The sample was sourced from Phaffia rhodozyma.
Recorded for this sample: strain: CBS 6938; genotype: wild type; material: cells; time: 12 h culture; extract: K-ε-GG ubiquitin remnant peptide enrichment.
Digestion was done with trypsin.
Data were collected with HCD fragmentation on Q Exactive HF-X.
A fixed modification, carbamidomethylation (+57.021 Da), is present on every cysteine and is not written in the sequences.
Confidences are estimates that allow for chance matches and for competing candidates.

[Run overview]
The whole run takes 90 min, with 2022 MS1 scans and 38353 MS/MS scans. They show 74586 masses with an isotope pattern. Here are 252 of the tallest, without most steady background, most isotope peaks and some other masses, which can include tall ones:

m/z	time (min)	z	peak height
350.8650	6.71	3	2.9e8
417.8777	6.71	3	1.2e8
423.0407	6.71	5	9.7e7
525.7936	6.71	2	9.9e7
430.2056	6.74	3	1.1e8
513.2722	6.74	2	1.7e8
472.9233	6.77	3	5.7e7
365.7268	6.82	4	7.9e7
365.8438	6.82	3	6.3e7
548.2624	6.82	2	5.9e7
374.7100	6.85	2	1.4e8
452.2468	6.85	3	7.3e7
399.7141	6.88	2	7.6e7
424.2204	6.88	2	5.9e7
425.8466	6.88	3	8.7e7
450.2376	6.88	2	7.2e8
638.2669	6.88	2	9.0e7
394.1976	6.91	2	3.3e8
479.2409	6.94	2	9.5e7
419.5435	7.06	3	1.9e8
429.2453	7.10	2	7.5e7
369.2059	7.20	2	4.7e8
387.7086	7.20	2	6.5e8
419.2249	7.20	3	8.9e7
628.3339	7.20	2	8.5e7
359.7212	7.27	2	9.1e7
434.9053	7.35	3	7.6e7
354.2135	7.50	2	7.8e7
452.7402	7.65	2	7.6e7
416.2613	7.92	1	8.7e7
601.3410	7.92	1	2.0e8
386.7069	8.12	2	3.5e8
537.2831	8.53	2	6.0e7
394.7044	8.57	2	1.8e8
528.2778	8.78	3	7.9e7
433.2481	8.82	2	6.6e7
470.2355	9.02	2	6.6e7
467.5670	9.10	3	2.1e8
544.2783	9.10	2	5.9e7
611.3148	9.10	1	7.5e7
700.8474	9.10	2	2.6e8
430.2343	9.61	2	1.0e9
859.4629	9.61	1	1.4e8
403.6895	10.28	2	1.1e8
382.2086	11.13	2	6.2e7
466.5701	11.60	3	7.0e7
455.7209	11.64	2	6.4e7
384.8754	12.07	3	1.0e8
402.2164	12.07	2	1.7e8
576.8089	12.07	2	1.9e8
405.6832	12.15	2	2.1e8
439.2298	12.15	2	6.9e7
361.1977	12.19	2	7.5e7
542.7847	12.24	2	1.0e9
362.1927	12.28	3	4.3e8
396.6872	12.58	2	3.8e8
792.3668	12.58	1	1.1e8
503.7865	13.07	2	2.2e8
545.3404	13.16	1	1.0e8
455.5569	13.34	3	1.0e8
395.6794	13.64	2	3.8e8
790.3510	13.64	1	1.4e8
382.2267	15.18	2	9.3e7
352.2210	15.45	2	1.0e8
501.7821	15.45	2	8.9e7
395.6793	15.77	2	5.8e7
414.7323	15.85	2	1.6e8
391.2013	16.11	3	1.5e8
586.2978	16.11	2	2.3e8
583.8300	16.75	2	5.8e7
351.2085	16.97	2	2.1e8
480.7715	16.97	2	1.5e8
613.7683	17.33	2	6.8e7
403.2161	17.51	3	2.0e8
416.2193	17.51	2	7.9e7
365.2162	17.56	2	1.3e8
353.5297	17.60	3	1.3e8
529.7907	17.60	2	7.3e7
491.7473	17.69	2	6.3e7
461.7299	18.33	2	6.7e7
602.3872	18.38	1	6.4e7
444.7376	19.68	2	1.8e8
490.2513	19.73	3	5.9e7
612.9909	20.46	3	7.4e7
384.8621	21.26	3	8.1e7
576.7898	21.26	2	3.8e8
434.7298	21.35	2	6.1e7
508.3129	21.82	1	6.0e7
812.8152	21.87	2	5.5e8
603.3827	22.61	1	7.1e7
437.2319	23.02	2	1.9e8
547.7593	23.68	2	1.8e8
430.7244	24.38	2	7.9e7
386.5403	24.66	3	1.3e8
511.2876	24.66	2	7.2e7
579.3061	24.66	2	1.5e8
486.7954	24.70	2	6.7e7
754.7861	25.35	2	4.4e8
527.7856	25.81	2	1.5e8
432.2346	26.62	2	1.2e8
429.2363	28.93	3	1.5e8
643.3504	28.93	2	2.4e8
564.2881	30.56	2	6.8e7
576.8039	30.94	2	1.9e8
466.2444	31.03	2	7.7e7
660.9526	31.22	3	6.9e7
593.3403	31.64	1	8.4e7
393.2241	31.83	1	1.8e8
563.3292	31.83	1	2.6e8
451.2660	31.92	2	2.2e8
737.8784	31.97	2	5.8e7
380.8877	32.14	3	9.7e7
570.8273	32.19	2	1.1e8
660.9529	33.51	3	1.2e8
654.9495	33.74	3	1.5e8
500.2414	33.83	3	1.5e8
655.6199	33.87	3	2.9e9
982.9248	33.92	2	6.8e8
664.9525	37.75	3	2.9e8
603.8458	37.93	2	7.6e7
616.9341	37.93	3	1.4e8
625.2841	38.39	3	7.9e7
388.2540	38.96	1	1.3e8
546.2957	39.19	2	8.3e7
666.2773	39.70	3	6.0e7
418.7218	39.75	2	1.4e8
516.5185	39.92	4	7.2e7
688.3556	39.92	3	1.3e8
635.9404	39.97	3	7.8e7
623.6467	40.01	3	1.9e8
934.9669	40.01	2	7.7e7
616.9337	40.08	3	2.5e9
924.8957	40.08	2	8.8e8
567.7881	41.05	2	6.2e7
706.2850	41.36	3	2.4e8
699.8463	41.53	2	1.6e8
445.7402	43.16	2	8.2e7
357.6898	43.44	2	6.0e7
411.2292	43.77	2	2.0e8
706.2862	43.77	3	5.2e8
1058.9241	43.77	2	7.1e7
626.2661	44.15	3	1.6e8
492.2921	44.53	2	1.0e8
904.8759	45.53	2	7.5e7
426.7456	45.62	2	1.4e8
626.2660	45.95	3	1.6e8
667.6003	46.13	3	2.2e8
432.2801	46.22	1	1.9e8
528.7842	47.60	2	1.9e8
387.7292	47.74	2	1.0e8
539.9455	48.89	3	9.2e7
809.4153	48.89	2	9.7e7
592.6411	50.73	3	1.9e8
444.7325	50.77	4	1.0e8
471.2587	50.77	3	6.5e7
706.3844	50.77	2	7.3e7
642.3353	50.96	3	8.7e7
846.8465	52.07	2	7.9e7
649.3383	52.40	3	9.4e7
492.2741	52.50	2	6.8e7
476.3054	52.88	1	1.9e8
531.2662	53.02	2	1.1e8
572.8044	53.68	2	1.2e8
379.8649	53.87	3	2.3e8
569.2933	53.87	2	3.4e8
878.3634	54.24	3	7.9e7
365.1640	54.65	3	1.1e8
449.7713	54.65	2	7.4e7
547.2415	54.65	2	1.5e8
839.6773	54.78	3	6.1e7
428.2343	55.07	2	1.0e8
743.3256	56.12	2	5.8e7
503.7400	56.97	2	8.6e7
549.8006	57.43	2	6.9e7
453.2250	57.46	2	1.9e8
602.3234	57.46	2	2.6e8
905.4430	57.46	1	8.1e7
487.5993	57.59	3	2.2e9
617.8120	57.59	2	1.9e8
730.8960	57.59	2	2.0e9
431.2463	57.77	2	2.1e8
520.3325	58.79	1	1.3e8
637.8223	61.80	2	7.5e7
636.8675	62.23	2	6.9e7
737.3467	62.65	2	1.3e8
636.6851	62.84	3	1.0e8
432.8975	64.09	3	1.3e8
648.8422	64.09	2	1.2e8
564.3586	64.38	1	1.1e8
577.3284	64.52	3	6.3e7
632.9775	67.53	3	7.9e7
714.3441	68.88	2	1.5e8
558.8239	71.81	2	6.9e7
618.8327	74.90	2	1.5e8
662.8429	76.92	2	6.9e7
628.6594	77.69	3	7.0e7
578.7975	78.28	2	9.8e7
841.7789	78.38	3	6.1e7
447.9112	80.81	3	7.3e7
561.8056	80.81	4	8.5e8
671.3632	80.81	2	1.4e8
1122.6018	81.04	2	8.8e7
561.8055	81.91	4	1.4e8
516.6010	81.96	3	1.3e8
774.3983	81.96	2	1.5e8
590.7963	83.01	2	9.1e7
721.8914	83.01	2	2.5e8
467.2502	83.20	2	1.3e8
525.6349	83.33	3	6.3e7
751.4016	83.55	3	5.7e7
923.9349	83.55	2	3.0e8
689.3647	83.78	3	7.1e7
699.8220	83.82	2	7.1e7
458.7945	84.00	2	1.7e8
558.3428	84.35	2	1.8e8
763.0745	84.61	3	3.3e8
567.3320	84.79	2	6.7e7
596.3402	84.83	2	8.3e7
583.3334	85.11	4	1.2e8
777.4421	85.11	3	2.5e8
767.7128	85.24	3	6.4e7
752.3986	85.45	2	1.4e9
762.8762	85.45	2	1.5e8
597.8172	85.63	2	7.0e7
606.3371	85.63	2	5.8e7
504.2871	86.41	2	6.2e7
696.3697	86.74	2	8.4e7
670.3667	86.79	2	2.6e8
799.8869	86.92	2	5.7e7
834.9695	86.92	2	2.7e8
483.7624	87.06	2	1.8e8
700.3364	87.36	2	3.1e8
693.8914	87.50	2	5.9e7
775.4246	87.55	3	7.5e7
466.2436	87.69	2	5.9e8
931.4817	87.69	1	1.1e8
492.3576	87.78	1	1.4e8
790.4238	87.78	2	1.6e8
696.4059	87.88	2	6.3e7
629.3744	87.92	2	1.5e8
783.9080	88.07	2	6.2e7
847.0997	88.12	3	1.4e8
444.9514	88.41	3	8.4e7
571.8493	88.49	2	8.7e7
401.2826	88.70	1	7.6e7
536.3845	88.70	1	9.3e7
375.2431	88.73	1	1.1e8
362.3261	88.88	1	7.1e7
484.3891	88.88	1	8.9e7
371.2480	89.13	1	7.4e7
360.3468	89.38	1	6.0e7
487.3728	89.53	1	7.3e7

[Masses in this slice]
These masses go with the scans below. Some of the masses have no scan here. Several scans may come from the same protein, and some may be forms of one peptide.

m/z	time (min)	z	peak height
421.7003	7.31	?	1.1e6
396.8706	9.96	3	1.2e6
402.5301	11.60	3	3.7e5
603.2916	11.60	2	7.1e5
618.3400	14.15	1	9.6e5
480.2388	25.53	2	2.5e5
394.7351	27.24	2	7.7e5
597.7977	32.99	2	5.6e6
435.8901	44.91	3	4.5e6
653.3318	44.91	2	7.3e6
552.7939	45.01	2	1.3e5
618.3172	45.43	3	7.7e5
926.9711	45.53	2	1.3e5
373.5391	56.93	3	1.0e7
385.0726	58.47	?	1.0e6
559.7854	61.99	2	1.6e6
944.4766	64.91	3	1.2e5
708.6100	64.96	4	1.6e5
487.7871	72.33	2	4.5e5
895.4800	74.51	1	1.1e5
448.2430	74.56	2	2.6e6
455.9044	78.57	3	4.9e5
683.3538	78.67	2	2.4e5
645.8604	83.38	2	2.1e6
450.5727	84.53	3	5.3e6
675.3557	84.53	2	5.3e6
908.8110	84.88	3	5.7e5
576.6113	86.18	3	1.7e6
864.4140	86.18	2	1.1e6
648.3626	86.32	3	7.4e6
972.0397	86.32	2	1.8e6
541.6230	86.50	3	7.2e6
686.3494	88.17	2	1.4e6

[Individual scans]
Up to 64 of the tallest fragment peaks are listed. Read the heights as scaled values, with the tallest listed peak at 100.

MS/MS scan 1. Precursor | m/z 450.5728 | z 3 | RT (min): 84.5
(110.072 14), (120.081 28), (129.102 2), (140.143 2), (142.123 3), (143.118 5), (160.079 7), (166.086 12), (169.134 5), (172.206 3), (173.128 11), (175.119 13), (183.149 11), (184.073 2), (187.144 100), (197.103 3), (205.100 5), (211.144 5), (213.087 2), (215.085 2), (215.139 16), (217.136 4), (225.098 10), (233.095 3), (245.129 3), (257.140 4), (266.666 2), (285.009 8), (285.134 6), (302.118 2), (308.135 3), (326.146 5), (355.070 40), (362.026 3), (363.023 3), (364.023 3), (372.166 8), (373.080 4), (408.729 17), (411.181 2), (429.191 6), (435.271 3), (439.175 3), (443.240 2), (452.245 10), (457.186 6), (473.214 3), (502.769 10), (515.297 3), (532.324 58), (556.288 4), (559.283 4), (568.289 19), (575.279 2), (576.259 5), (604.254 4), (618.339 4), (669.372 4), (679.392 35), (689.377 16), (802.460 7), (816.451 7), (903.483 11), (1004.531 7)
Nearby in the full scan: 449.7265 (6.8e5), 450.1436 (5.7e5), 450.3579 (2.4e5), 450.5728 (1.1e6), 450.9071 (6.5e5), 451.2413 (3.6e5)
Likeliest peptide: TLMTSHFPFLR, probability 99%
Protein: mRNA export factor TAP/MEX67 (A0A0F7SX72, Phaffia rhodozyma)
Fragment assignments:
110.072  imm(H)
120.081  imm(F)
175.119  y1
187.144  a2
197.103  internal SH-CO
205.100  internal MT-CO
215.085  internal MT-H2O
215.139  b2
217.136  internal LM-CO
225.098  internal SH
233.095  internal MT
245.129  internal LM
257.140  internal HF-CO
266.666  y4++
285.134  internal HF
308.135  internal TSH-H2O
326.146  internal TSH
372.166  internal SHF
408.729  y6++
435.271  y3
443.240  y7-H2O++
452.245  y7++
457.186  internal MTSH
473.214  internal TSHF
502.769  y8++
515.297  y4-NH3
532.324  y4
559.283  y9-H2O++
568.289  y9++
679.392  y5
816.451  y6
903.483  y7
1004.531  y8

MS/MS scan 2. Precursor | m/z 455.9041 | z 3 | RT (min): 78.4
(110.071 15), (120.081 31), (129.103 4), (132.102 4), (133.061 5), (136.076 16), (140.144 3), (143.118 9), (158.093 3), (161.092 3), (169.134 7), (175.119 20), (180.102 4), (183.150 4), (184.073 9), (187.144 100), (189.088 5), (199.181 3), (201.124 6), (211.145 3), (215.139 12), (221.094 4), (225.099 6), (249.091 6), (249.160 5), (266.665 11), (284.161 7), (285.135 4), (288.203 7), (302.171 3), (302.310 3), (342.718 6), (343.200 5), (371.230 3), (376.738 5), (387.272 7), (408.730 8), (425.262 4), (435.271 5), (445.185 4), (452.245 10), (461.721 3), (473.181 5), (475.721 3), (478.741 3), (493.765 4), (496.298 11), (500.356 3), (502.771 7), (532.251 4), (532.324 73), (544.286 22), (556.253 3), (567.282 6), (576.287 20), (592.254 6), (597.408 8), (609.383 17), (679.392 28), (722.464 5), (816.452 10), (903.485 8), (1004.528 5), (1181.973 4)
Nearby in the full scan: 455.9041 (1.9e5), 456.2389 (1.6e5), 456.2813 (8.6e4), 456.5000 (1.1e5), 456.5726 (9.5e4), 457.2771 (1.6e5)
Compared with scan 1, the neutral mass is about 15.99 Da heavier. Shared peaks include that scan's y4++, y5, y6, y6++, y7, y7++, y8 and y8++. Shifted by that mass, divided by the ion's charge: that scan's y9++ to 576.287.
Likeliest peptide: TLM[Oxidation]TSHFPFLR, probability 99%
Protein: mRNA export factor TAP/MEX67 (A0A0F7SX72, Phaffia rhodozyma)
Fragment assignments:
110.071  imm(H)
120.081  imm(F)
158.093  y1-NH3
161.092  internal TS-CO
175.119  y1
187.144  a2
189.088  internal TS
215.139  b2
221.094  internal M[Oxidation]T-CO
225.099  internal SH
249.091  internal M[Oxidation]T
266.665  y4++
285.135  internal HF
288.203  y2
408.730  y6++
435.271  y3
452.245  y7++
473.181  internal M[Oxidation]TSH
493.765  y8-H2O++
502.771  y8++
532.324  y4
544.286  y9-CH4SO++
567.282  y9-H2O++
576.287  y9++
679.392  y5
816.452  y6
903.485  y7
1004.528  y8

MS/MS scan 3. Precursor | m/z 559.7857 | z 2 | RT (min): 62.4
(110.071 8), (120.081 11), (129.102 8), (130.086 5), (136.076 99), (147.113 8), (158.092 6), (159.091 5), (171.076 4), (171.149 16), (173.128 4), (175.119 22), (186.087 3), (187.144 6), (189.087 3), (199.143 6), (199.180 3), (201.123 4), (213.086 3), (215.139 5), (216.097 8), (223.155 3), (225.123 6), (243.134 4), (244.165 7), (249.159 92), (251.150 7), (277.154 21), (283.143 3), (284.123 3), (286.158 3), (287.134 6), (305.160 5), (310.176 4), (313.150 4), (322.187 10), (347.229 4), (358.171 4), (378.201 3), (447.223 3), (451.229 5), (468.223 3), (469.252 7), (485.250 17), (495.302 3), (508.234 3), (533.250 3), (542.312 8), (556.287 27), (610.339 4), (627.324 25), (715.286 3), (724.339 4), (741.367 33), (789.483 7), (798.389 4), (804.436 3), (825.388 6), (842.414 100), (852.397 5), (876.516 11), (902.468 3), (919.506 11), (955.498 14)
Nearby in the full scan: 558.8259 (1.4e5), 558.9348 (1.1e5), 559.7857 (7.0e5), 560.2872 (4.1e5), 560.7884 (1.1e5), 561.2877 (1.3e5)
Likeliest peptide: YLTNAAYFR, probability 99%
Protein: Tubulin beta chain (A0A0F7SSR5, Phaffia rhodozyma)
Fragment assignments:
120.081  imm(F)
136.076  imm(Y)
158.092  y1-NH3
175.119  y1
186.087  internal NA
187.144  internal LT-CO
215.139  internal LT
216.097  internal TN
249.159  a2
277.154  b2
287.134  internal TNA
305.160  y2-NH3
322.187  y2
358.171  internal TNAA
378.201  b3
468.223  y3-NH3
469.252  y8-H2O++
485.250  y3
556.287  y4
627.324  y5
724.339  y6-NH3
741.367  y6
825.388  y7-NH3
842.414  y7
955.498  y8

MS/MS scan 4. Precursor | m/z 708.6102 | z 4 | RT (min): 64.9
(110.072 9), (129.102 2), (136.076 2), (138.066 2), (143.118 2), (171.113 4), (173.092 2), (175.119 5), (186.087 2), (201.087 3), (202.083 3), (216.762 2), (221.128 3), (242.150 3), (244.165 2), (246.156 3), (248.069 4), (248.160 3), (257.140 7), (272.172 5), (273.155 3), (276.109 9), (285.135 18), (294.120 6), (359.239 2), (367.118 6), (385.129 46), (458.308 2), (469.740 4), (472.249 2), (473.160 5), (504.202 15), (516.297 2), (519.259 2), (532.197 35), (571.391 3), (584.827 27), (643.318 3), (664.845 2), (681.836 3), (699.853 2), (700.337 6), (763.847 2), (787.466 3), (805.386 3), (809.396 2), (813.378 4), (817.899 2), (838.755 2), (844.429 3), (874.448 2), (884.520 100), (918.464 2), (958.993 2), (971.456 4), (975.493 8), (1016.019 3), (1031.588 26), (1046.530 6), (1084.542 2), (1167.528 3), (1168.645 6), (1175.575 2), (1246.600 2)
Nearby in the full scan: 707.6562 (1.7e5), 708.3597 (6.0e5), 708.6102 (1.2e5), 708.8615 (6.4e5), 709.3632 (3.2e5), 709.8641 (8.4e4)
Likeliest peptide: SGGVGGRPSSEILGGAHLGGIGNTGGNAEPR, probability 90%
Protein: RNA-binding protein VTS1 (A0A0F7STQ6, Phaffia rhodozyma)
Fragment assignments:
110.072  imm(H)
175.119  y1
202.083  b3
272.172  y2
285.135  y5-NH3++
472.249  y4
643.318  y6
700.337  y7
809.396  y18-NH3++
817.899  y18++
844.429  y27+++
874.448  y19++
958.993  b22++
971.456  b11
1016.019  b23++
1084.542  b12

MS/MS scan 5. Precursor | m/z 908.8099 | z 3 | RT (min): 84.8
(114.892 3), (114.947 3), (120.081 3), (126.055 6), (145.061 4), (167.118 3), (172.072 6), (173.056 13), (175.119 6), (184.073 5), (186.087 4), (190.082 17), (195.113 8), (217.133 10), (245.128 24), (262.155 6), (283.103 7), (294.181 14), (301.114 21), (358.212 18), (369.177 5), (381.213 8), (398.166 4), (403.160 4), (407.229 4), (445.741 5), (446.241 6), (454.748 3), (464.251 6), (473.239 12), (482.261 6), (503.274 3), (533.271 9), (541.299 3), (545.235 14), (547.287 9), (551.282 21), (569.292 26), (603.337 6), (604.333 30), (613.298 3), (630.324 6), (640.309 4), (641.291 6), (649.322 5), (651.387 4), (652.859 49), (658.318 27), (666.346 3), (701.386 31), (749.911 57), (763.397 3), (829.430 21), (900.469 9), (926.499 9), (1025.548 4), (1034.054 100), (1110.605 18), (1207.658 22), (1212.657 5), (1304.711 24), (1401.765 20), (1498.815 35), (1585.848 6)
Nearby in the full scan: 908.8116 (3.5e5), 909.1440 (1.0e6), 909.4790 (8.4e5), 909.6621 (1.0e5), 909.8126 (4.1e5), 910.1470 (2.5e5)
Likeliest peptide: DGQPFLPPVSTSPPPPPIAPEWK[GG]R, probability 99%
Protein: Uncharacterized protein (A0A0F7SYW9, Phaffia rhodozyma)
Fragment assignments:
120.081  imm(F)
145.061  a2
167.118  internal PP-CO
173.056  b2
175.119  y1
186.087  internal GQ
195.113  internal PP
217.133  internal PF-CO
245.128  internal PF
283.103  b3-H2O
294.181  internal PPV
301.114  b3
358.212  internal PFL
381.213  internal PPVS
398.166  b4
482.261  internal PPVST
545.235  b5
569.292  internal PPVSTS
603.337  y3
604.333  y9++
630.324  a6
640.309  b6-H2O
641.291  b6-NH3
651.387  internal PFLPPV
652.859  y10++
658.318  b6
701.386  y11++
749.911  y12++
829.430  y5
900.469  y6
1025.548  y18-NH3++
1034.054  y18++
1110.605  y8
1207.658  y9
1212.657  y21++
1304.711  y10
1401.765  y11
1498.815  y12
1585.848  y13

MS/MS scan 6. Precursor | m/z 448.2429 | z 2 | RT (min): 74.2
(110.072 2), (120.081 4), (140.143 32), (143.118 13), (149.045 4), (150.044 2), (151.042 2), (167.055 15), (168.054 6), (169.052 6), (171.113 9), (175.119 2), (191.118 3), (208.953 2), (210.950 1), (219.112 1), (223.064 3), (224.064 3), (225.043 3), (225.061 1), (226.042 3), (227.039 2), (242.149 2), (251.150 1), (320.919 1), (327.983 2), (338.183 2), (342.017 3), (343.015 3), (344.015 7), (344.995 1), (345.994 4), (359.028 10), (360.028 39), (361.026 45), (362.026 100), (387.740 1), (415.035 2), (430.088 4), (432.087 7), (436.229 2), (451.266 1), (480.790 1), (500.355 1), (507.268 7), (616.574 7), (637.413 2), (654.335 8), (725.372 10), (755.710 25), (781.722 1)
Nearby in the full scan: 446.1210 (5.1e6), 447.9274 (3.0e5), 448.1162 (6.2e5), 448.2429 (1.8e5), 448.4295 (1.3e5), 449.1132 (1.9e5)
Likeliest peptide: GLAFANFR, probability 90%
Protein: mRNA cleavage and polyadenylation factor I complex, subunit RNA15 (A0A0F7SJN8, Phaffia rhodozyma)
Fragment assignments:
120.081  imm(F)
143.118  a2
171.113  b2
175.119  y1
242.149  b3
436.229  y3
507.268  y4
654.335  y5
725.372  y6
Likely co-fragmented peptide: TVHLPALVVSHHILVR (4+, m/z 448.52): b3 338.183, b4 451.266, y4 500.355, y5 637.413

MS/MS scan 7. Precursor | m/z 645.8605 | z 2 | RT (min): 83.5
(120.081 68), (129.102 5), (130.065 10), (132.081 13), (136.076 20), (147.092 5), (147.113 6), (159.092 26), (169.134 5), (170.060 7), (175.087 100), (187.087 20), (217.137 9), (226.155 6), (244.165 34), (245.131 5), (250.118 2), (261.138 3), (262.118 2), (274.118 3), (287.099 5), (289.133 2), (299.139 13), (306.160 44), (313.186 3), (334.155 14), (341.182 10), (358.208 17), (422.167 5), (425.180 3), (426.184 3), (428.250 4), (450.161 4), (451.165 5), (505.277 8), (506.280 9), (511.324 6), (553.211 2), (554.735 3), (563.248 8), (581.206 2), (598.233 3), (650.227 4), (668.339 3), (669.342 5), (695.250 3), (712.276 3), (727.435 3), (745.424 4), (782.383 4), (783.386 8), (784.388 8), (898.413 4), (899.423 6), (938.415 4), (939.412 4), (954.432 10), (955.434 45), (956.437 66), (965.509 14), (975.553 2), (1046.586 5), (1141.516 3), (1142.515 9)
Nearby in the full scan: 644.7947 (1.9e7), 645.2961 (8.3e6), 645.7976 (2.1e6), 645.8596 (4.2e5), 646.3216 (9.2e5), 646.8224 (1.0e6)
Likeliest peptide: IMATFSVLPSPK, probability 99%
Protein: Tubulin beta chain (A0A0F7SSR5, Phaffia rhodozyma)
Fragment assignments:
120.081  imm(F)
129.102  y1-H2O
147.113  y1
217.137  a2
226.155  y2-H2O
244.165  y2
245.131  b2
313.186  y3-H2O
428.250  y4
727.435  y7
975.553  y9
1046.586  y10
Likely co-fragmented peptide: FWGDNYFNPK (2+, m/z 644.29): b2 334.155, y3 358.208, y4 505.277, y5 668.339, y6 782.383, y8 954.432

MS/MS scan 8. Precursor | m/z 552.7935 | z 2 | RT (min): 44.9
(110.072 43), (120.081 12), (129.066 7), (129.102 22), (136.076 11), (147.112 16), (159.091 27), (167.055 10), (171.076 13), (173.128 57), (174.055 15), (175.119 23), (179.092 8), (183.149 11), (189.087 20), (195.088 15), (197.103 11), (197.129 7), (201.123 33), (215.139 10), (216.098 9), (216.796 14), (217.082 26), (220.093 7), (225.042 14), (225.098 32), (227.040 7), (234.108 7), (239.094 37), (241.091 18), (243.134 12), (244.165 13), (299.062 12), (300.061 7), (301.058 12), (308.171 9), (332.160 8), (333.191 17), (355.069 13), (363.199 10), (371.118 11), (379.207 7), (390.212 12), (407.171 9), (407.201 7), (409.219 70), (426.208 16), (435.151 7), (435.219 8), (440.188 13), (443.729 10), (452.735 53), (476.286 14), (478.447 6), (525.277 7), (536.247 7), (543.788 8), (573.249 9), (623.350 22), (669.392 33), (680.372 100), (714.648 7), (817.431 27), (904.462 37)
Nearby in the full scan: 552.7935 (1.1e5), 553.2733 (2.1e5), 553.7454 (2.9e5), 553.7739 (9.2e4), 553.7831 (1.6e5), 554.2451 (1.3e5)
Likeliest peptide: SLSHGFLTSR, probability 99%
Protein: Mitochondrial inner membrane protein (A0A0F7SFI1, Phaffia rhodozyma)
Fragment assignments:
110.072  imm(H)
120.081  imm(F)
171.076  internal TS-H2O
173.128  a2
175.119  y1
189.087  internal TS
195.088  internal HG
197.103  internal SH-CO
197.129  internal LT-H2O
201.123  b2
215.139  internal LT
225.098  internal SH
363.199  y3
407.201  b4-H2O
409.219  y7++
443.729  y8-H2O++
452.735  y8++
476.286  y4
543.788  precursor-H2O++
623.350  y5
680.372  y6
817.431  y7
904.462  y8

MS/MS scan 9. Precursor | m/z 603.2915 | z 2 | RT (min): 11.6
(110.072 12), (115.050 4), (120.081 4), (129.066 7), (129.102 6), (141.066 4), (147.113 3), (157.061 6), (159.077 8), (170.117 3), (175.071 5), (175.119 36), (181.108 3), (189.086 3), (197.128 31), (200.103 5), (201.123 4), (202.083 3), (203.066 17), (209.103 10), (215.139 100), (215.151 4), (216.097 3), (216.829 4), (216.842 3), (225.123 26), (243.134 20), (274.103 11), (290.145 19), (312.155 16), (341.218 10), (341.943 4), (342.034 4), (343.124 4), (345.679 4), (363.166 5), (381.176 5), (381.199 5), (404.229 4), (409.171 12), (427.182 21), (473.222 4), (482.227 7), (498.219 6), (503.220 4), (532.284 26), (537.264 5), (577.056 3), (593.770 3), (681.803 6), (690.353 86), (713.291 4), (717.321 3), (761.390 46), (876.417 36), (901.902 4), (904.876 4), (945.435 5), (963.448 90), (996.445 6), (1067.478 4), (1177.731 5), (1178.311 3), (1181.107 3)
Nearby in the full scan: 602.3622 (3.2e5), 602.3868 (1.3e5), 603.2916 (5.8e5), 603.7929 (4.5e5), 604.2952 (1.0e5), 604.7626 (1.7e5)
Likeliest peptide: ELSDASAK[GG]DR, probability 99%
Protein: Uncharacterized protein (A0A0F7SYW9, Phaffia rhodozyma)
Fragment assignments:
141.066  internal AS-H2O
159.077  internal AS
175.071  internal SD-CO
175.119  y1
201.123  internal LS
203.066  internal SD
215.139  a2
225.123  b2-H2O
243.134  b2
274.103  internal SDA
290.145  y2
312.155  b3-H2O
345.679  y5++
381.199  y6++
427.182  b4-H2O
473.222  y8-H2O++
482.227  y8++
498.219  b5-H2O
532.284  y3
690.353  y5
761.390  y6
876.417  y7
945.435  y8-H2O
963.448  y8

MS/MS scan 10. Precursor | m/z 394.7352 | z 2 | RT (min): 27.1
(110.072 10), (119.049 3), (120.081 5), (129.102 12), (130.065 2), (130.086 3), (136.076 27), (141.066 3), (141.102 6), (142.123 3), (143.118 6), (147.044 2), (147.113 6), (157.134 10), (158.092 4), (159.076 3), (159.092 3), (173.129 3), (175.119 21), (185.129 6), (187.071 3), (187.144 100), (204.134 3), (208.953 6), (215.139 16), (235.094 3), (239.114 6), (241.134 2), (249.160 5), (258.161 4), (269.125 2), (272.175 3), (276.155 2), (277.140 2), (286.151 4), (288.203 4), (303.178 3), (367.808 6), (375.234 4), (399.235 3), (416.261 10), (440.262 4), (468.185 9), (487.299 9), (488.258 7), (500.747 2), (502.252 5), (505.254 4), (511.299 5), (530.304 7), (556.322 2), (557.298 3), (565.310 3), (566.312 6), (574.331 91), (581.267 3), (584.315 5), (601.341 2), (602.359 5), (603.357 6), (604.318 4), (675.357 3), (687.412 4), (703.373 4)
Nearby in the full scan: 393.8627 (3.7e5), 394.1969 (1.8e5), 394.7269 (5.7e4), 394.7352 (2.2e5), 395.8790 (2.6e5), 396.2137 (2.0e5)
Likeliest peptide: TLSALQR, probability 95%
Protein: mRNA cleavage and polyadenylation factor I complex, subunit RNA15 (A0A0F7SJN8, Phaffia rhodozyma)
Fragment assignments:
141.066  internal SA-H2O
157.134  internal AL-CO
158.092  y1-NH3
159.076  internal SA
175.119  y1
185.129  internal AL
187.144  a2
215.139  b2
286.151  y2-NH3
303.178  y2
399.235  y3-NH3
416.261  y3
487.299  y4
556.322  y5-H2O
574.331  y5
687.412  y6

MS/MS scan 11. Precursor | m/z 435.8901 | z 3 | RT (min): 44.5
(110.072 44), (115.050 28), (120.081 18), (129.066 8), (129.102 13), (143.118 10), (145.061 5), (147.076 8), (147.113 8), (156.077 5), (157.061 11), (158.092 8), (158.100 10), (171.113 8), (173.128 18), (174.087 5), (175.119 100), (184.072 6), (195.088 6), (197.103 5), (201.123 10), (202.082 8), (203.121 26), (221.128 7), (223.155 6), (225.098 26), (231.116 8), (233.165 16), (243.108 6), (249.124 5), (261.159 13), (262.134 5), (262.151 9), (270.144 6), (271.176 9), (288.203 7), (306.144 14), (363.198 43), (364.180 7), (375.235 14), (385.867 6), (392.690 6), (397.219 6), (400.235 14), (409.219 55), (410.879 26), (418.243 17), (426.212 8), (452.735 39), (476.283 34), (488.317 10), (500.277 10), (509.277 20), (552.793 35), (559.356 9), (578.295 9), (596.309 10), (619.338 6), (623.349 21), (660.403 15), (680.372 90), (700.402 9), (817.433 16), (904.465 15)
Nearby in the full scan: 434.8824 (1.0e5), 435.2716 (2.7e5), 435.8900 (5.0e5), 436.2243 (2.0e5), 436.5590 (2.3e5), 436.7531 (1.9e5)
Against scan 8, the neutral mass is about 201.08 Da heavier. Recurring here: that scan's y3, y4, y5, y6, y7, y7++, y8 and y8++.
Likeliest peptide: GGSSLSHGFLTSR, probability 99%
Protein: Mitochondrial inner membrane protein (A0A0F7SFI1, Phaffia rhodozyma)
Fragment assignments:
110.072  imm(H)
115.050  b2
120.081  imm(F)
145.061  internal GS
158.092  y1-NH3
173.128  internal SL-CO
174.087  a3
175.119  y1
184.072  b3-H2O
195.088  internal HG
197.103  internal SH-CO
201.123  internal SL
202.082  b3
225.098  internal SH
233.165  internal FL-CO
261.159  internal FL
262.151  y2
363.198  y3
409.219  y7++
452.735  y8++
476.283  y4
500.277  y9-H2O++
509.277  y9++
552.793  y10++
596.309  y11++
623.349  y5
680.372  y6
817.433  y7
904.465  y8

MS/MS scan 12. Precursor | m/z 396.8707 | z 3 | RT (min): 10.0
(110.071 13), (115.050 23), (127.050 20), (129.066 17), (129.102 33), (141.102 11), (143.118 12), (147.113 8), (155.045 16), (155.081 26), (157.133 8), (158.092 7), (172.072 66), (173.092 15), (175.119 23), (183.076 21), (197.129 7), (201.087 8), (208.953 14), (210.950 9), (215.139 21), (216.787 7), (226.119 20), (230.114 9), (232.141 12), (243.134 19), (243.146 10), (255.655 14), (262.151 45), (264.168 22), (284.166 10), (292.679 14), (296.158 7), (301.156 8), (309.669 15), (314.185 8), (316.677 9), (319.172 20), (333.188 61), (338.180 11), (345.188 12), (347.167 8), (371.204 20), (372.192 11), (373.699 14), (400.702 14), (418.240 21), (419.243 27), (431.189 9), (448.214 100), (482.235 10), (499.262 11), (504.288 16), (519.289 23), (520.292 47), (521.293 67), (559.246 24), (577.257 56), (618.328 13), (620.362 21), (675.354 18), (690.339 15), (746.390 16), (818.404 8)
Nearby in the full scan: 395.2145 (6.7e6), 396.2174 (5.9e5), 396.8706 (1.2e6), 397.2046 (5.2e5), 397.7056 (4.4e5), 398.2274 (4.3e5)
Likeliest peptide: EALEAGNK[GG]SR, probability 99%
Protein: Snf7 family charged multivesicular body protein 6 (A0A0F7SJB2, Phaffia rhodozyma)
Fragment assignments:
158.092  y1-NH3
173.092  a2
175.119  y1
183.076  b2-H2O
201.087  b2
262.151  y2
296.158  b3-H2O
301.156  y4-NH3++
309.669  y4++
338.180  y5++
373.699  y6++
504.288  y3
618.328  y4
675.354  y5
746.390  y6

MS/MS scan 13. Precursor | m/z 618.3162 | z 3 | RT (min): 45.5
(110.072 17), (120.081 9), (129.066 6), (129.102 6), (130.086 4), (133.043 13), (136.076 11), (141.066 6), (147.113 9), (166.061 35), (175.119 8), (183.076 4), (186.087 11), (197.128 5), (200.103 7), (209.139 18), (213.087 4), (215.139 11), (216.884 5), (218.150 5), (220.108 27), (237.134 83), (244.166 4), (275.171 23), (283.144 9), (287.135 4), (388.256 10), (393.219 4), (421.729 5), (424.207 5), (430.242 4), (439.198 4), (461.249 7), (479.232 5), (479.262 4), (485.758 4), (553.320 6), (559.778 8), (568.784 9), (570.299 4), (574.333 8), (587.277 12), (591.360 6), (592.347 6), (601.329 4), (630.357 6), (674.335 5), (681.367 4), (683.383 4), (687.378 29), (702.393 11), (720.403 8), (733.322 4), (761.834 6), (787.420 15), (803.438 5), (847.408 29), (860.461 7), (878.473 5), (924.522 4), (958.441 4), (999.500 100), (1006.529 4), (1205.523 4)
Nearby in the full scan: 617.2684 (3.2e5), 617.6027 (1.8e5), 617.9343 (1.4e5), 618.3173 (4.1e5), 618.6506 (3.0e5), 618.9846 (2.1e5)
Likeliest peptide: EIVHLQTGQCGNQIGAK, probability 99%
Protein: Tubulin beta chain (A0A0F7SSR5, Phaffia rhodozyma)
Fragment assignments:
110.072  imm(H)
129.102  y1-H2O
130.086  y1-NH3
133.043  imm(C(cam))
147.113  y1
215.139  a2
218.150  y2
275.171  y3
287.135  internal QTG
388.256  y4
424.207  y8++
461.249  b4-H2O
479.262  b4
574.333  b5-H2O
592.347  b5
630.357  y6
687.378  y7
702.393  b6-H2O
720.403  b6
803.438  b7-H2O
847.408  y8
860.461  b8-H2O
878.473  b8
958.441  y9-NH3
1006.529  b9

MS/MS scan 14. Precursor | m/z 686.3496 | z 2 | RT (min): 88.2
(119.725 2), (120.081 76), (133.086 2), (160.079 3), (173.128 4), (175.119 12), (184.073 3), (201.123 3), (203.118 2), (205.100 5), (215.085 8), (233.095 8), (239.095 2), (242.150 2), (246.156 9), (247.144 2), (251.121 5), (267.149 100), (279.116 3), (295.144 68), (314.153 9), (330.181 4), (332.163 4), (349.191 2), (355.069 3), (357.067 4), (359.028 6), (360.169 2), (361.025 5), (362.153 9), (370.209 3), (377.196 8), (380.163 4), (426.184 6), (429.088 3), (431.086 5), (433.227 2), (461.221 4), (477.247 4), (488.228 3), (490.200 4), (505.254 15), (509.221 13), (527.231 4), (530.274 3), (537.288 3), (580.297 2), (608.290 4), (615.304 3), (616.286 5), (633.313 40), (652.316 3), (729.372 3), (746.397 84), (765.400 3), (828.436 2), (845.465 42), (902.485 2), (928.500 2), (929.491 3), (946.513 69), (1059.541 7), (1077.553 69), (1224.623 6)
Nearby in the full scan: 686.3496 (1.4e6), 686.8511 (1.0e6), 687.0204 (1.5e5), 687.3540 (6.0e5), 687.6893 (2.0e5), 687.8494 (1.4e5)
Likeliest peptide: FFMTVLQQMAR, probability 99%
Protein: RNA-binding protein VTS1 (A0A0F7STQ6, Phaffia rhodozyma)
Fragment assignments:
120.081  imm(F)
173.128  internal TV-CO
175.119  y1
201.123  internal TV
205.100  internal MT-CO
215.085  internal MT-H2O
233.095  internal MT
242.150  internal LQ
246.156  y2
251.121  internal FM-CO
267.149  a2
279.116  internal FM
295.144  b2
314.153  internal MTV-H2O
332.163  internal MTV
360.169  y3-NH3
362.153  internal FMT-H2O
370.209  internal LQQ
377.196  y3
380.163  internal FMT
426.184  b3
488.228  y4-NH3
505.254  y4
509.221  b4-H2O
527.231  b4
530.274  y9-H2O++
608.290  b5-H2O
616.286  y5-NH3
633.313  y5
729.372  y6-NH3
746.397  y6
828.436  y7-NH3
845.465  y7
928.500  y8-H2O
929.491  y8-NH3
946.513  y8
1059.541  y9-H2O
1077.553  y9
1224.623  y10

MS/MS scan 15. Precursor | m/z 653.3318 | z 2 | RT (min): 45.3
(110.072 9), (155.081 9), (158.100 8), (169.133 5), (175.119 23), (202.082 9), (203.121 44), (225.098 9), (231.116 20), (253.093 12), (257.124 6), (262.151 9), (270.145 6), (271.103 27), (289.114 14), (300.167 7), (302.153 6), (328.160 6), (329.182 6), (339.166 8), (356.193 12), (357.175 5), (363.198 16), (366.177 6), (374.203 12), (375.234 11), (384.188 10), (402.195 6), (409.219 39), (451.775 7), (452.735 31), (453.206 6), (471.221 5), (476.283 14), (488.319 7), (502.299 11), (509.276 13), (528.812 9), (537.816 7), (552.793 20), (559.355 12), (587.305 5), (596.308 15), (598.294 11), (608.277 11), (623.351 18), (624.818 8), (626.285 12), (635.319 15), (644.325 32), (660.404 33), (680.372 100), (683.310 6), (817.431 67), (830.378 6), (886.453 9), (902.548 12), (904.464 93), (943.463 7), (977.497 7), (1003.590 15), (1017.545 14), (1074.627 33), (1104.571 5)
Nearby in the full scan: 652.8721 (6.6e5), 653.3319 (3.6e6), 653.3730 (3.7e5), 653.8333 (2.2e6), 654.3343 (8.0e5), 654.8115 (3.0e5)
Same neutral mass as scan 11, at another charge. Recurring here: that scan's y6, y7, y7++, y8, y8++, y9++, y10++ and y11++.
Likeliest peptide: GGSSLSHGFLTSR, probability 99%
Protein: Mitochondrial inner membrane protein (A0A0F7SFI1, Phaffia rhodozyma)
Fragment assignments:
110.072  imm(H)
175.119  y1
202.082  b3
225.098  internal SH
262.151  y2
271.103  b4-H2O
289.114  b4
363.198  y3
374.203  a5
384.188  b5-H2O
402.195  b5
409.219  y7++
452.735  y8++
471.221  b6-H2O
476.283  y4
509.276  y9++
552.793  y10++
587.305  y11-H2O++
596.308  y11++
598.294  a7
608.277  b7-H2O
623.351  y5
624.818  y12++
626.285  b7
644.325  precursor-H2O++
680.372  y6
683.310  b8
817.431  y7
830.378  b9
886.453  y8-H2O
904.464  y8
943.463  b10
1017.545  y9
1104.571  y10

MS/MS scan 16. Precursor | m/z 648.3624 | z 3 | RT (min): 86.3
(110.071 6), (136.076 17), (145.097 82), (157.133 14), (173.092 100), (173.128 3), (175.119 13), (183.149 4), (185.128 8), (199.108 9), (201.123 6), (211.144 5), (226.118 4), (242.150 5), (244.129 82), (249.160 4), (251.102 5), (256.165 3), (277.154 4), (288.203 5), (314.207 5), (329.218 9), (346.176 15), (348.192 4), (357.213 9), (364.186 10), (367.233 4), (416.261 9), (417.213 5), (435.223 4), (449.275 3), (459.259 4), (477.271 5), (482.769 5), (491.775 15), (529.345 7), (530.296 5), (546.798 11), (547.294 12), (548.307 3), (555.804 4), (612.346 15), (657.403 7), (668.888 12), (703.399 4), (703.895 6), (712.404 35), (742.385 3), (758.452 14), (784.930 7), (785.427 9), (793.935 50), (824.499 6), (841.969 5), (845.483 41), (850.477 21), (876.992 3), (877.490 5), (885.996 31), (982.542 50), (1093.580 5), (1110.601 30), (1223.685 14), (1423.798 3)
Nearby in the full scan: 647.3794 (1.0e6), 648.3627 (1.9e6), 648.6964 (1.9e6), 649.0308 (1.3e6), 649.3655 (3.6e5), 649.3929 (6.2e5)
Likeliest peptide: TAALYSLLQHSTQLQIR, probability 99%
Protein: RNA-binding protein VTS1 (A0A0F7STQ6, Phaffia rhodozyma)
Fragment assignments:
110.071  imm(H)
136.076  imm(Y)
145.097  a2
157.133  internal AL-CO
173.092  b2
173.128  internal SL-CO
175.119  y1
185.128  internal AL
201.123  internal SL
226.118  b3-H2O
242.150  internal LQ
244.129  b3
249.160  internal LY-CO
251.102  internal YS
256.165  internal AAL
277.154  internal LY
288.203  y2
314.207  internal SLL
329.218  a4
346.176  internal LYS-H2O
348.192  internal ALY
357.213  b4
364.186  internal LYS
416.261  y3
435.223  internal ALYS
477.271  internal LYSL
482.769  y8-H2O++
491.775  y8++
529.345  y4
546.798  y9-H2O++
547.294  y9-NH3++
555.804  y9++
612.346  y10++
657.403  y5
668.888  y11++
703.399  y12-H2O++
703.895  y12-NH3++
712.404  y12++
758.452  y6
784.930  y13-H2O++
785.427  y13-NH3++
793.935  y13++
841.969  y14-NH3++
845.483  y7
850.477  y14++
876.992  y15-H2O++
877.490  y15-NH3++
885.996  y15++
982.542  y8
1093.580  y9-NH3
1110.601  y9
1223.685  y10
1423.798  y12

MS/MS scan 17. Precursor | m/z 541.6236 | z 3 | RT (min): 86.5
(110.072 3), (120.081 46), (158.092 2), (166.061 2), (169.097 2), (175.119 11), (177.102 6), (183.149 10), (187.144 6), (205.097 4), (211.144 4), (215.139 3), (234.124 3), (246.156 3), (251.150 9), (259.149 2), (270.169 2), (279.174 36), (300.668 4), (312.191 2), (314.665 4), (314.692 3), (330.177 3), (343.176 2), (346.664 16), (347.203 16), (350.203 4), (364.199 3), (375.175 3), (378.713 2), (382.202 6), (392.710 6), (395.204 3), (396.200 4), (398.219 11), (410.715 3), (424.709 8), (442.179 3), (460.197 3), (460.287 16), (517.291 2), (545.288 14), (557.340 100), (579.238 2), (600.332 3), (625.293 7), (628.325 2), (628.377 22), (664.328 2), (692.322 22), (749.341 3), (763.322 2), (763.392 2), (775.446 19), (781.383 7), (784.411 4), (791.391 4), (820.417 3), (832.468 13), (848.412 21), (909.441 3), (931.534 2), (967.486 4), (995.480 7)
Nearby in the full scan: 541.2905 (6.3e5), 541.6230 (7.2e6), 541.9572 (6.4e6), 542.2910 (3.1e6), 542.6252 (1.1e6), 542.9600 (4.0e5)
Likeliest peptide: LHFFM[Oxidation]VGFAPLTAR, probability 99%
Protein: Tubulin beta chain (A0A0F7SSR5, Phaffia rhodozyma)
Fragment assignments:
110.072  imm(H)
120.081  imm(F)
158.092  y1-NH3
169.097  internal AP
175.119  y1
177.102  internal GF-CO
183.149  internal PL-CO
187.144  internal LT-CO
205.097  internal GF
211.144  internal PL
215.139  internal LT
246.156  y2
251.150  b2
270.169  y5-H2O++
279.174  y5++
312.191  internal PLT
314.692  y6++
330.177  y3-NH3
346.664  b5++
347.203  y3
396.200  b6++
398.219  b3
424.709  b7++
442.179  internal FFM[Oxidation]
460.287  y4
517.291  a4
545.288  b4
557.340  y5
579.238  internal HFFM[Oxidation]
628.325  b5-CH4SO
628.377  y6
664.328  a5
692.322  b5
763.392  a6
775.446  y7
784.411  b7-CH4SO
791.391  b6
820.417  a7
832.468  y8
848.412  b7
931.534  y9
967.486  a8
995.480  b8

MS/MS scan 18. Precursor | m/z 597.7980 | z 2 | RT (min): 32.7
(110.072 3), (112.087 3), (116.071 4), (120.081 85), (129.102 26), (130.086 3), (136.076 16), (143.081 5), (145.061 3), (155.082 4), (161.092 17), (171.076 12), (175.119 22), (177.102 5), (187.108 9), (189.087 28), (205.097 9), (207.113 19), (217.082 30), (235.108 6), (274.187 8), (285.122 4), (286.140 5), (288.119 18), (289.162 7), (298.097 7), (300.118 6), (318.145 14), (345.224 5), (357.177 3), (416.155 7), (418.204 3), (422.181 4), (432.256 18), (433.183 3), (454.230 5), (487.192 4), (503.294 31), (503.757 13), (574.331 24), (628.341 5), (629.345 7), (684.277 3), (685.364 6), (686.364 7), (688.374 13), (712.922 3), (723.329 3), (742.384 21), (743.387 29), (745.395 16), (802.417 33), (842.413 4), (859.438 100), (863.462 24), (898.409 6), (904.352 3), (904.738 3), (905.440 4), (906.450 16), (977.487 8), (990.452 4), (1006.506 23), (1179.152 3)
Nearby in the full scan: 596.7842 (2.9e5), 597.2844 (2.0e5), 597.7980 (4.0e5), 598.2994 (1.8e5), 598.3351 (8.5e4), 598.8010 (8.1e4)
Likeliest peptide: TSFGGGNAASAVR, probability 99%
Protein: RNA-binding protein VTS1 (A0A0F7STQ6, Phaffia rhodozyma)
Fragment assignments:
112.087  imm(R-NH3)
120.081  imm(F)
143.081  internal AA
161.092  a2
171.076  b2-H2O
175.119  y1
177.102  internal FG-CO
189.087  b2
205.097  internal FG
207.113  internal SF-CO
235.108  internal SF
274.187  y2
318.145  b3-H2O
345.224  y3
432.256  y4
503.294  y5
503.757  y11++
574.331  y6
688.374  y7
745.395  y8
802.417  y9
842.413  y10-NH3
859.438  y10
1006.506  y11
Likely co-fragmented peptide: TDAYGGPIENR (2+, m/z 596.78): b2 217.082, b3 288.119, y2 289.162, y3 418.204, y5 628.341, y6 685.364, y7 742.384

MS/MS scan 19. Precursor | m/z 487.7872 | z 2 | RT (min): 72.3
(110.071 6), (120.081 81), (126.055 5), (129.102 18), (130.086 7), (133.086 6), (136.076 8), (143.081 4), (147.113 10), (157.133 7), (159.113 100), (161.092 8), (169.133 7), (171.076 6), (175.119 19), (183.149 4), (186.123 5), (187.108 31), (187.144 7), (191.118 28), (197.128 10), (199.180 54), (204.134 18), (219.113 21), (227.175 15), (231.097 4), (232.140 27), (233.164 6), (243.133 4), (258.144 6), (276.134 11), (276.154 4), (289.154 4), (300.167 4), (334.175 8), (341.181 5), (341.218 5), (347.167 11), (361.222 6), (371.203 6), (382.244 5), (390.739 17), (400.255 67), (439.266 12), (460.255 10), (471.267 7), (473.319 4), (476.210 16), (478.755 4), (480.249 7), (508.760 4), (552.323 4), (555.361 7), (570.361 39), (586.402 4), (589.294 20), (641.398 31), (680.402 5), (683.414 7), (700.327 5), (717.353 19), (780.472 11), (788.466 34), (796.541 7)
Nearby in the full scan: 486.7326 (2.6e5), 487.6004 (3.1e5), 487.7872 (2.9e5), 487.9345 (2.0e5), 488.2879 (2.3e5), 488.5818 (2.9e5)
Likeliest peptide: SVFAGLPVGK, probability 99%
Protein: Mitochondrial inner membrane protein (A0A0F7SFI1, Phaffia rhodozyma)
Fragment assignments:
120.081  imm(F)
129.102  y1-H2O
130.086  y1-NH3
147.113  y1
159.113  a2
169.133  internal PV-CO
186.123  y2-H2O
187.108  b2
191.118  internal FA-CO
197.128  internal PV
204.134  y2
219.113  internal FA
276.134  internal FAG
334.175  b3
382.244  y4-H2O
400.255  y4
570.361  y6
641.398  y7
788.466  y8

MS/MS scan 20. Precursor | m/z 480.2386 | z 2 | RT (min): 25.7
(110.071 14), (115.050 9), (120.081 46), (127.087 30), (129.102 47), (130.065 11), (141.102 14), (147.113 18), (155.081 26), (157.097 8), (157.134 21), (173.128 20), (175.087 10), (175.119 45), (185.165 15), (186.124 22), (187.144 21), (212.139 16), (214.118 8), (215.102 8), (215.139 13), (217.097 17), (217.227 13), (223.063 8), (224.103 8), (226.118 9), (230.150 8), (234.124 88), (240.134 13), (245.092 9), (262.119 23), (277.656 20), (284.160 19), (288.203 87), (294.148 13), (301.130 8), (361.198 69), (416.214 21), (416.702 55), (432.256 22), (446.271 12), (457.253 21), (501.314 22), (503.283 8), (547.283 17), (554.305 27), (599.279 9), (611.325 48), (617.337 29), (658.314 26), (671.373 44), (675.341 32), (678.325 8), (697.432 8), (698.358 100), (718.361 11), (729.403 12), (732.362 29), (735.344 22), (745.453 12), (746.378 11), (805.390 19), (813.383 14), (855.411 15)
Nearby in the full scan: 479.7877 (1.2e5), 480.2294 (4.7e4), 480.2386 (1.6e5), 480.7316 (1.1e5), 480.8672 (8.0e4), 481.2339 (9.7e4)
Likeliest peptide: NFSGPPGAGR, probability 99%
Protein: RNA-binding protein VTS1 (A0A0F7STQ6, Phaffia rhodozyma)
Fragment assignments:
120.081  imm(F)
175.119  y1
226.118  internal PGA
234.124  a2
245.092  b2-NH3
262.119  b2
277.656  y6++
457.253  y5
554.305  y6
611.325  y7
698.358  y8

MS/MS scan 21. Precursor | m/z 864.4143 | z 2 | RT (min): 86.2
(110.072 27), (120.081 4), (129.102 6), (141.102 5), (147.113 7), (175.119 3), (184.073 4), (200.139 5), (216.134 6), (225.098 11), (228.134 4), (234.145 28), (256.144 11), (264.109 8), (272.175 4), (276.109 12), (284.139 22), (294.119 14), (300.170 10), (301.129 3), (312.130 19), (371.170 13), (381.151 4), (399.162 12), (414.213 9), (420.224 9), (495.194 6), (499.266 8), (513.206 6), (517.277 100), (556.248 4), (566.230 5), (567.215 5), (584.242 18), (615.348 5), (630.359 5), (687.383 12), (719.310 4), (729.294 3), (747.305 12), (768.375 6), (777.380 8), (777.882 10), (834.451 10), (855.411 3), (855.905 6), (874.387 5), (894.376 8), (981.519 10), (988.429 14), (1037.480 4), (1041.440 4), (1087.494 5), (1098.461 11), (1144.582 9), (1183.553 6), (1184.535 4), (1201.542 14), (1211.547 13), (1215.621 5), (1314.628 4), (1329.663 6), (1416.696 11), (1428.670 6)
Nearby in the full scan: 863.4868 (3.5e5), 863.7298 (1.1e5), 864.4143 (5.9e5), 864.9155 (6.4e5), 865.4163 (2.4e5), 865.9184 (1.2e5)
Likeliest peptide: SSHSNAYFFGLPWSK, probability 99%
Protein: CAAX prenyl protease (A0A0F7SRS3, Phaffia rhodozyma)
Fragment assignments:
110.072  imm(H)
120.081  imm(F)
129.102  y1-H2O
147.113  y1
216.134  y2-H2O
225.098  internal SH
234.145  y2
256.144  internal PW-CO
284.139  internal PW
294.119  b3-H2O
312.130  b3
371.170  a4
381.151  b4-H2O
399.162  b4
420.224  y3
495.194  b5-H2O
499.266  y4-H2O
513.206  b5
517.277  y4
556.248  a6
566.230  b6-H2O
567.215  b6-NH3
584.242  b6
630.359  y5
687.383  y6
719.310  a7
729.294  b7-H2O
747.305  b7
768.375  y13-H2O++
777.380  y13++
777.882  y13++ 13C
834.451  y7
855.411  precursor-H2O++
855.905  precursor-NH3++
894.376  b8
981.519  y8
1041.440  b9
1098.461  b10
1144.582  y9
1183.553  a11
1211.547  b11
1215.621  y10
1329.663  y11
1416.696  y12

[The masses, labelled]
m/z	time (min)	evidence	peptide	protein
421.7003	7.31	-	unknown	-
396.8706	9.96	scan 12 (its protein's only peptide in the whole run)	EALEAGNK[GG]SR	Snf7 family charged multivesicular body protein 6 (A0A0F7SJB2) (rests on one peptide)
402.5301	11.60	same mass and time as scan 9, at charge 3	ELSDASAK[GG]DR	Uncharacterized protein (A0A0F7SYW9)
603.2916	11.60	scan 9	ELSDASAK[GG]DR	Uncharacterized protein (A0A0F7SYW9)
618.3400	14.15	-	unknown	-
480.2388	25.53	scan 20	NFSGPPGAGR	RNA-binding protein VTS1 (A0A0F7STQ6)
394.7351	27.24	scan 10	TLSALQR	mRNA cleavage and polyadenylation factor I complex, subunit RNA15 (A0A0F7SJN8)
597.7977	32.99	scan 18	TSFGGGNAASAVR	RNA-binding protein VTS1 (A0A0F7STQ6)
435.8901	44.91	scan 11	GGSSLSHGFLTSR	Mitochondrial inner membrane protein (A0A0F7SFI1)
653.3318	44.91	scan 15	GGSSLSHGFLTSR	Mitochondrial inner membrane protein (A0A0F7SFI1)
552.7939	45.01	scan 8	SLSHGFLTSR	Mitochondrial inner membrane protein (A0A0F7SFI1)
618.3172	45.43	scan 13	EIVHLQTGQCGNQIGAK	Tubulin beta chain (A0A0F7SSR5)
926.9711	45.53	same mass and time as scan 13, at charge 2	EIVHLQTGQCGNQIGAK	Tubulin beta chain (A0A0F7SSR5)
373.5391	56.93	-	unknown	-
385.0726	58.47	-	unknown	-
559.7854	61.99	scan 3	YLTNAAYFR	Tubulin beta chain (A0A0F7SSR5)
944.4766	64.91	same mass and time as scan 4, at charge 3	SGGVGGRPSSEILGGAHLGGIGNTGGNAEPR	RNA-binding protein VTS1 (A0A0F7STQ6)
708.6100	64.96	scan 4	SGGVGGRPSSEILGGAHLGGIGNTGGNAEPR	RNA-binding protein VTS1 (A0A0F7STQ6)
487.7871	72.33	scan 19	SVFAGLPVGK	Mitochondrial inner membrane protein (A0A0F7SFI1)
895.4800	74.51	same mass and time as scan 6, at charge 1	GLAFANFR	mRNA cleavage and polyadenylation factor I complex, subunit RNA15 (A0A0F7SJN8)
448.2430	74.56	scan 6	GLAFANFR	mRNA cleavage and polyadenylation factor I complex, subunit RNA15 (A0A0F7SJN8)
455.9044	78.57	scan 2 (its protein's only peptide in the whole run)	TLM[Oxidation]TSHFPFLR	mRNA export factor TAP/MEX67 (A0A0F7SX72) (rests on one peptide)
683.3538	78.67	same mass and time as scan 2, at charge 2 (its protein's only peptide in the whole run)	TLM[Oxidation]TSHFPFLR	mRNA export factor TAP/MEX67 (A0A0F7SX72) (rests on one peptide)
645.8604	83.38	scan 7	IMATFSVLPSPK	Tubulin beta chain (A0A0F7SSR5)
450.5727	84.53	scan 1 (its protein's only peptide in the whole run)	TLMTSHFPFLR	mRNA export factor TAP/MEX67 (A0A0F7SX72) (rests on one peptide)
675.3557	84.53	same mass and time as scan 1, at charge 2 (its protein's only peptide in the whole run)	TLMTSHFPFLR	mRNA export factor TAP/MEX67 (A0A0F7SX72) (rests on one peptide)
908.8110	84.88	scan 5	DGQPFLPPVSTSPPPPPIAPEWK[GG]R	Uncharacterized protein (A0A0F7SYW9)
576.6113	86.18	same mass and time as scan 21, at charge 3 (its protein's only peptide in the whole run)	SSHSNAYFFGLPWSK	CAAX prenyl protease (A0A0F7SRS3) (rests on one peptide)
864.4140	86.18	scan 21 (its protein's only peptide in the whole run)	SSHSNAYFFGLPWSK	CAAX prenyl protease (A0A0F7SRS3) (rests on one peptide)
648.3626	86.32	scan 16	TAALYSLLQHSTQLQIR	RNA-binding protein VTS1 (A0A0F7STQ6)
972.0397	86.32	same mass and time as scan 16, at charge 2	TAALYSLLQHSTQLQIR	RNA-binding protein VTS1 (A0A0F7STQ6)
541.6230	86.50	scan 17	LHFFM[Oxidation]VGFAPLTAR	Tubulin beta chain (A0A0F7SSR5)
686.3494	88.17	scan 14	FFMTVLQQMAR	RNA-binding protein VTS1 (A0A0F7STQ6)

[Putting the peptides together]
- Scans 3, 7, 13 and 17: 4 peptides of Tubulin beta chain (A0A0F7SSR5, Phaffia rhodozyma). These scans cover residues 23-39, 183-194, 283-296 and 330-338 of its 468 residues.
- Scans 4, 14, 16, 18 and 20: 5 peptides of RNA-binding protein VTS1 (A0A0F7STQ6, Phaffia rhodozyma). These scans cover residues 80-120, 173-200 and 233-245 of its 828 residues.
- Scans 5 and 9: 2 peptides of Uncharacterized protein (A0A0F7SYW9, Phaffia rhodozyma). These scans cover residues 70-93 and 99-108 of its 326 residues.
- Scans 6 and 10: 2 peptides of mRNA cleavage and polyadenylation factor I complex, subunit RNA15 (A0A0F7SJN8, Phaffia rhodozyma). These scans cover residues 135-142 and 357-363 of its 628 residues.
- Scans 8, 11, 15 and 19: 3 peptides of Mitochondrial inner membrane protein (A0A0F7SFI1, Phaffia rhodozyma). These scans cover residues 681-693 and 728-737 of its 739 residues.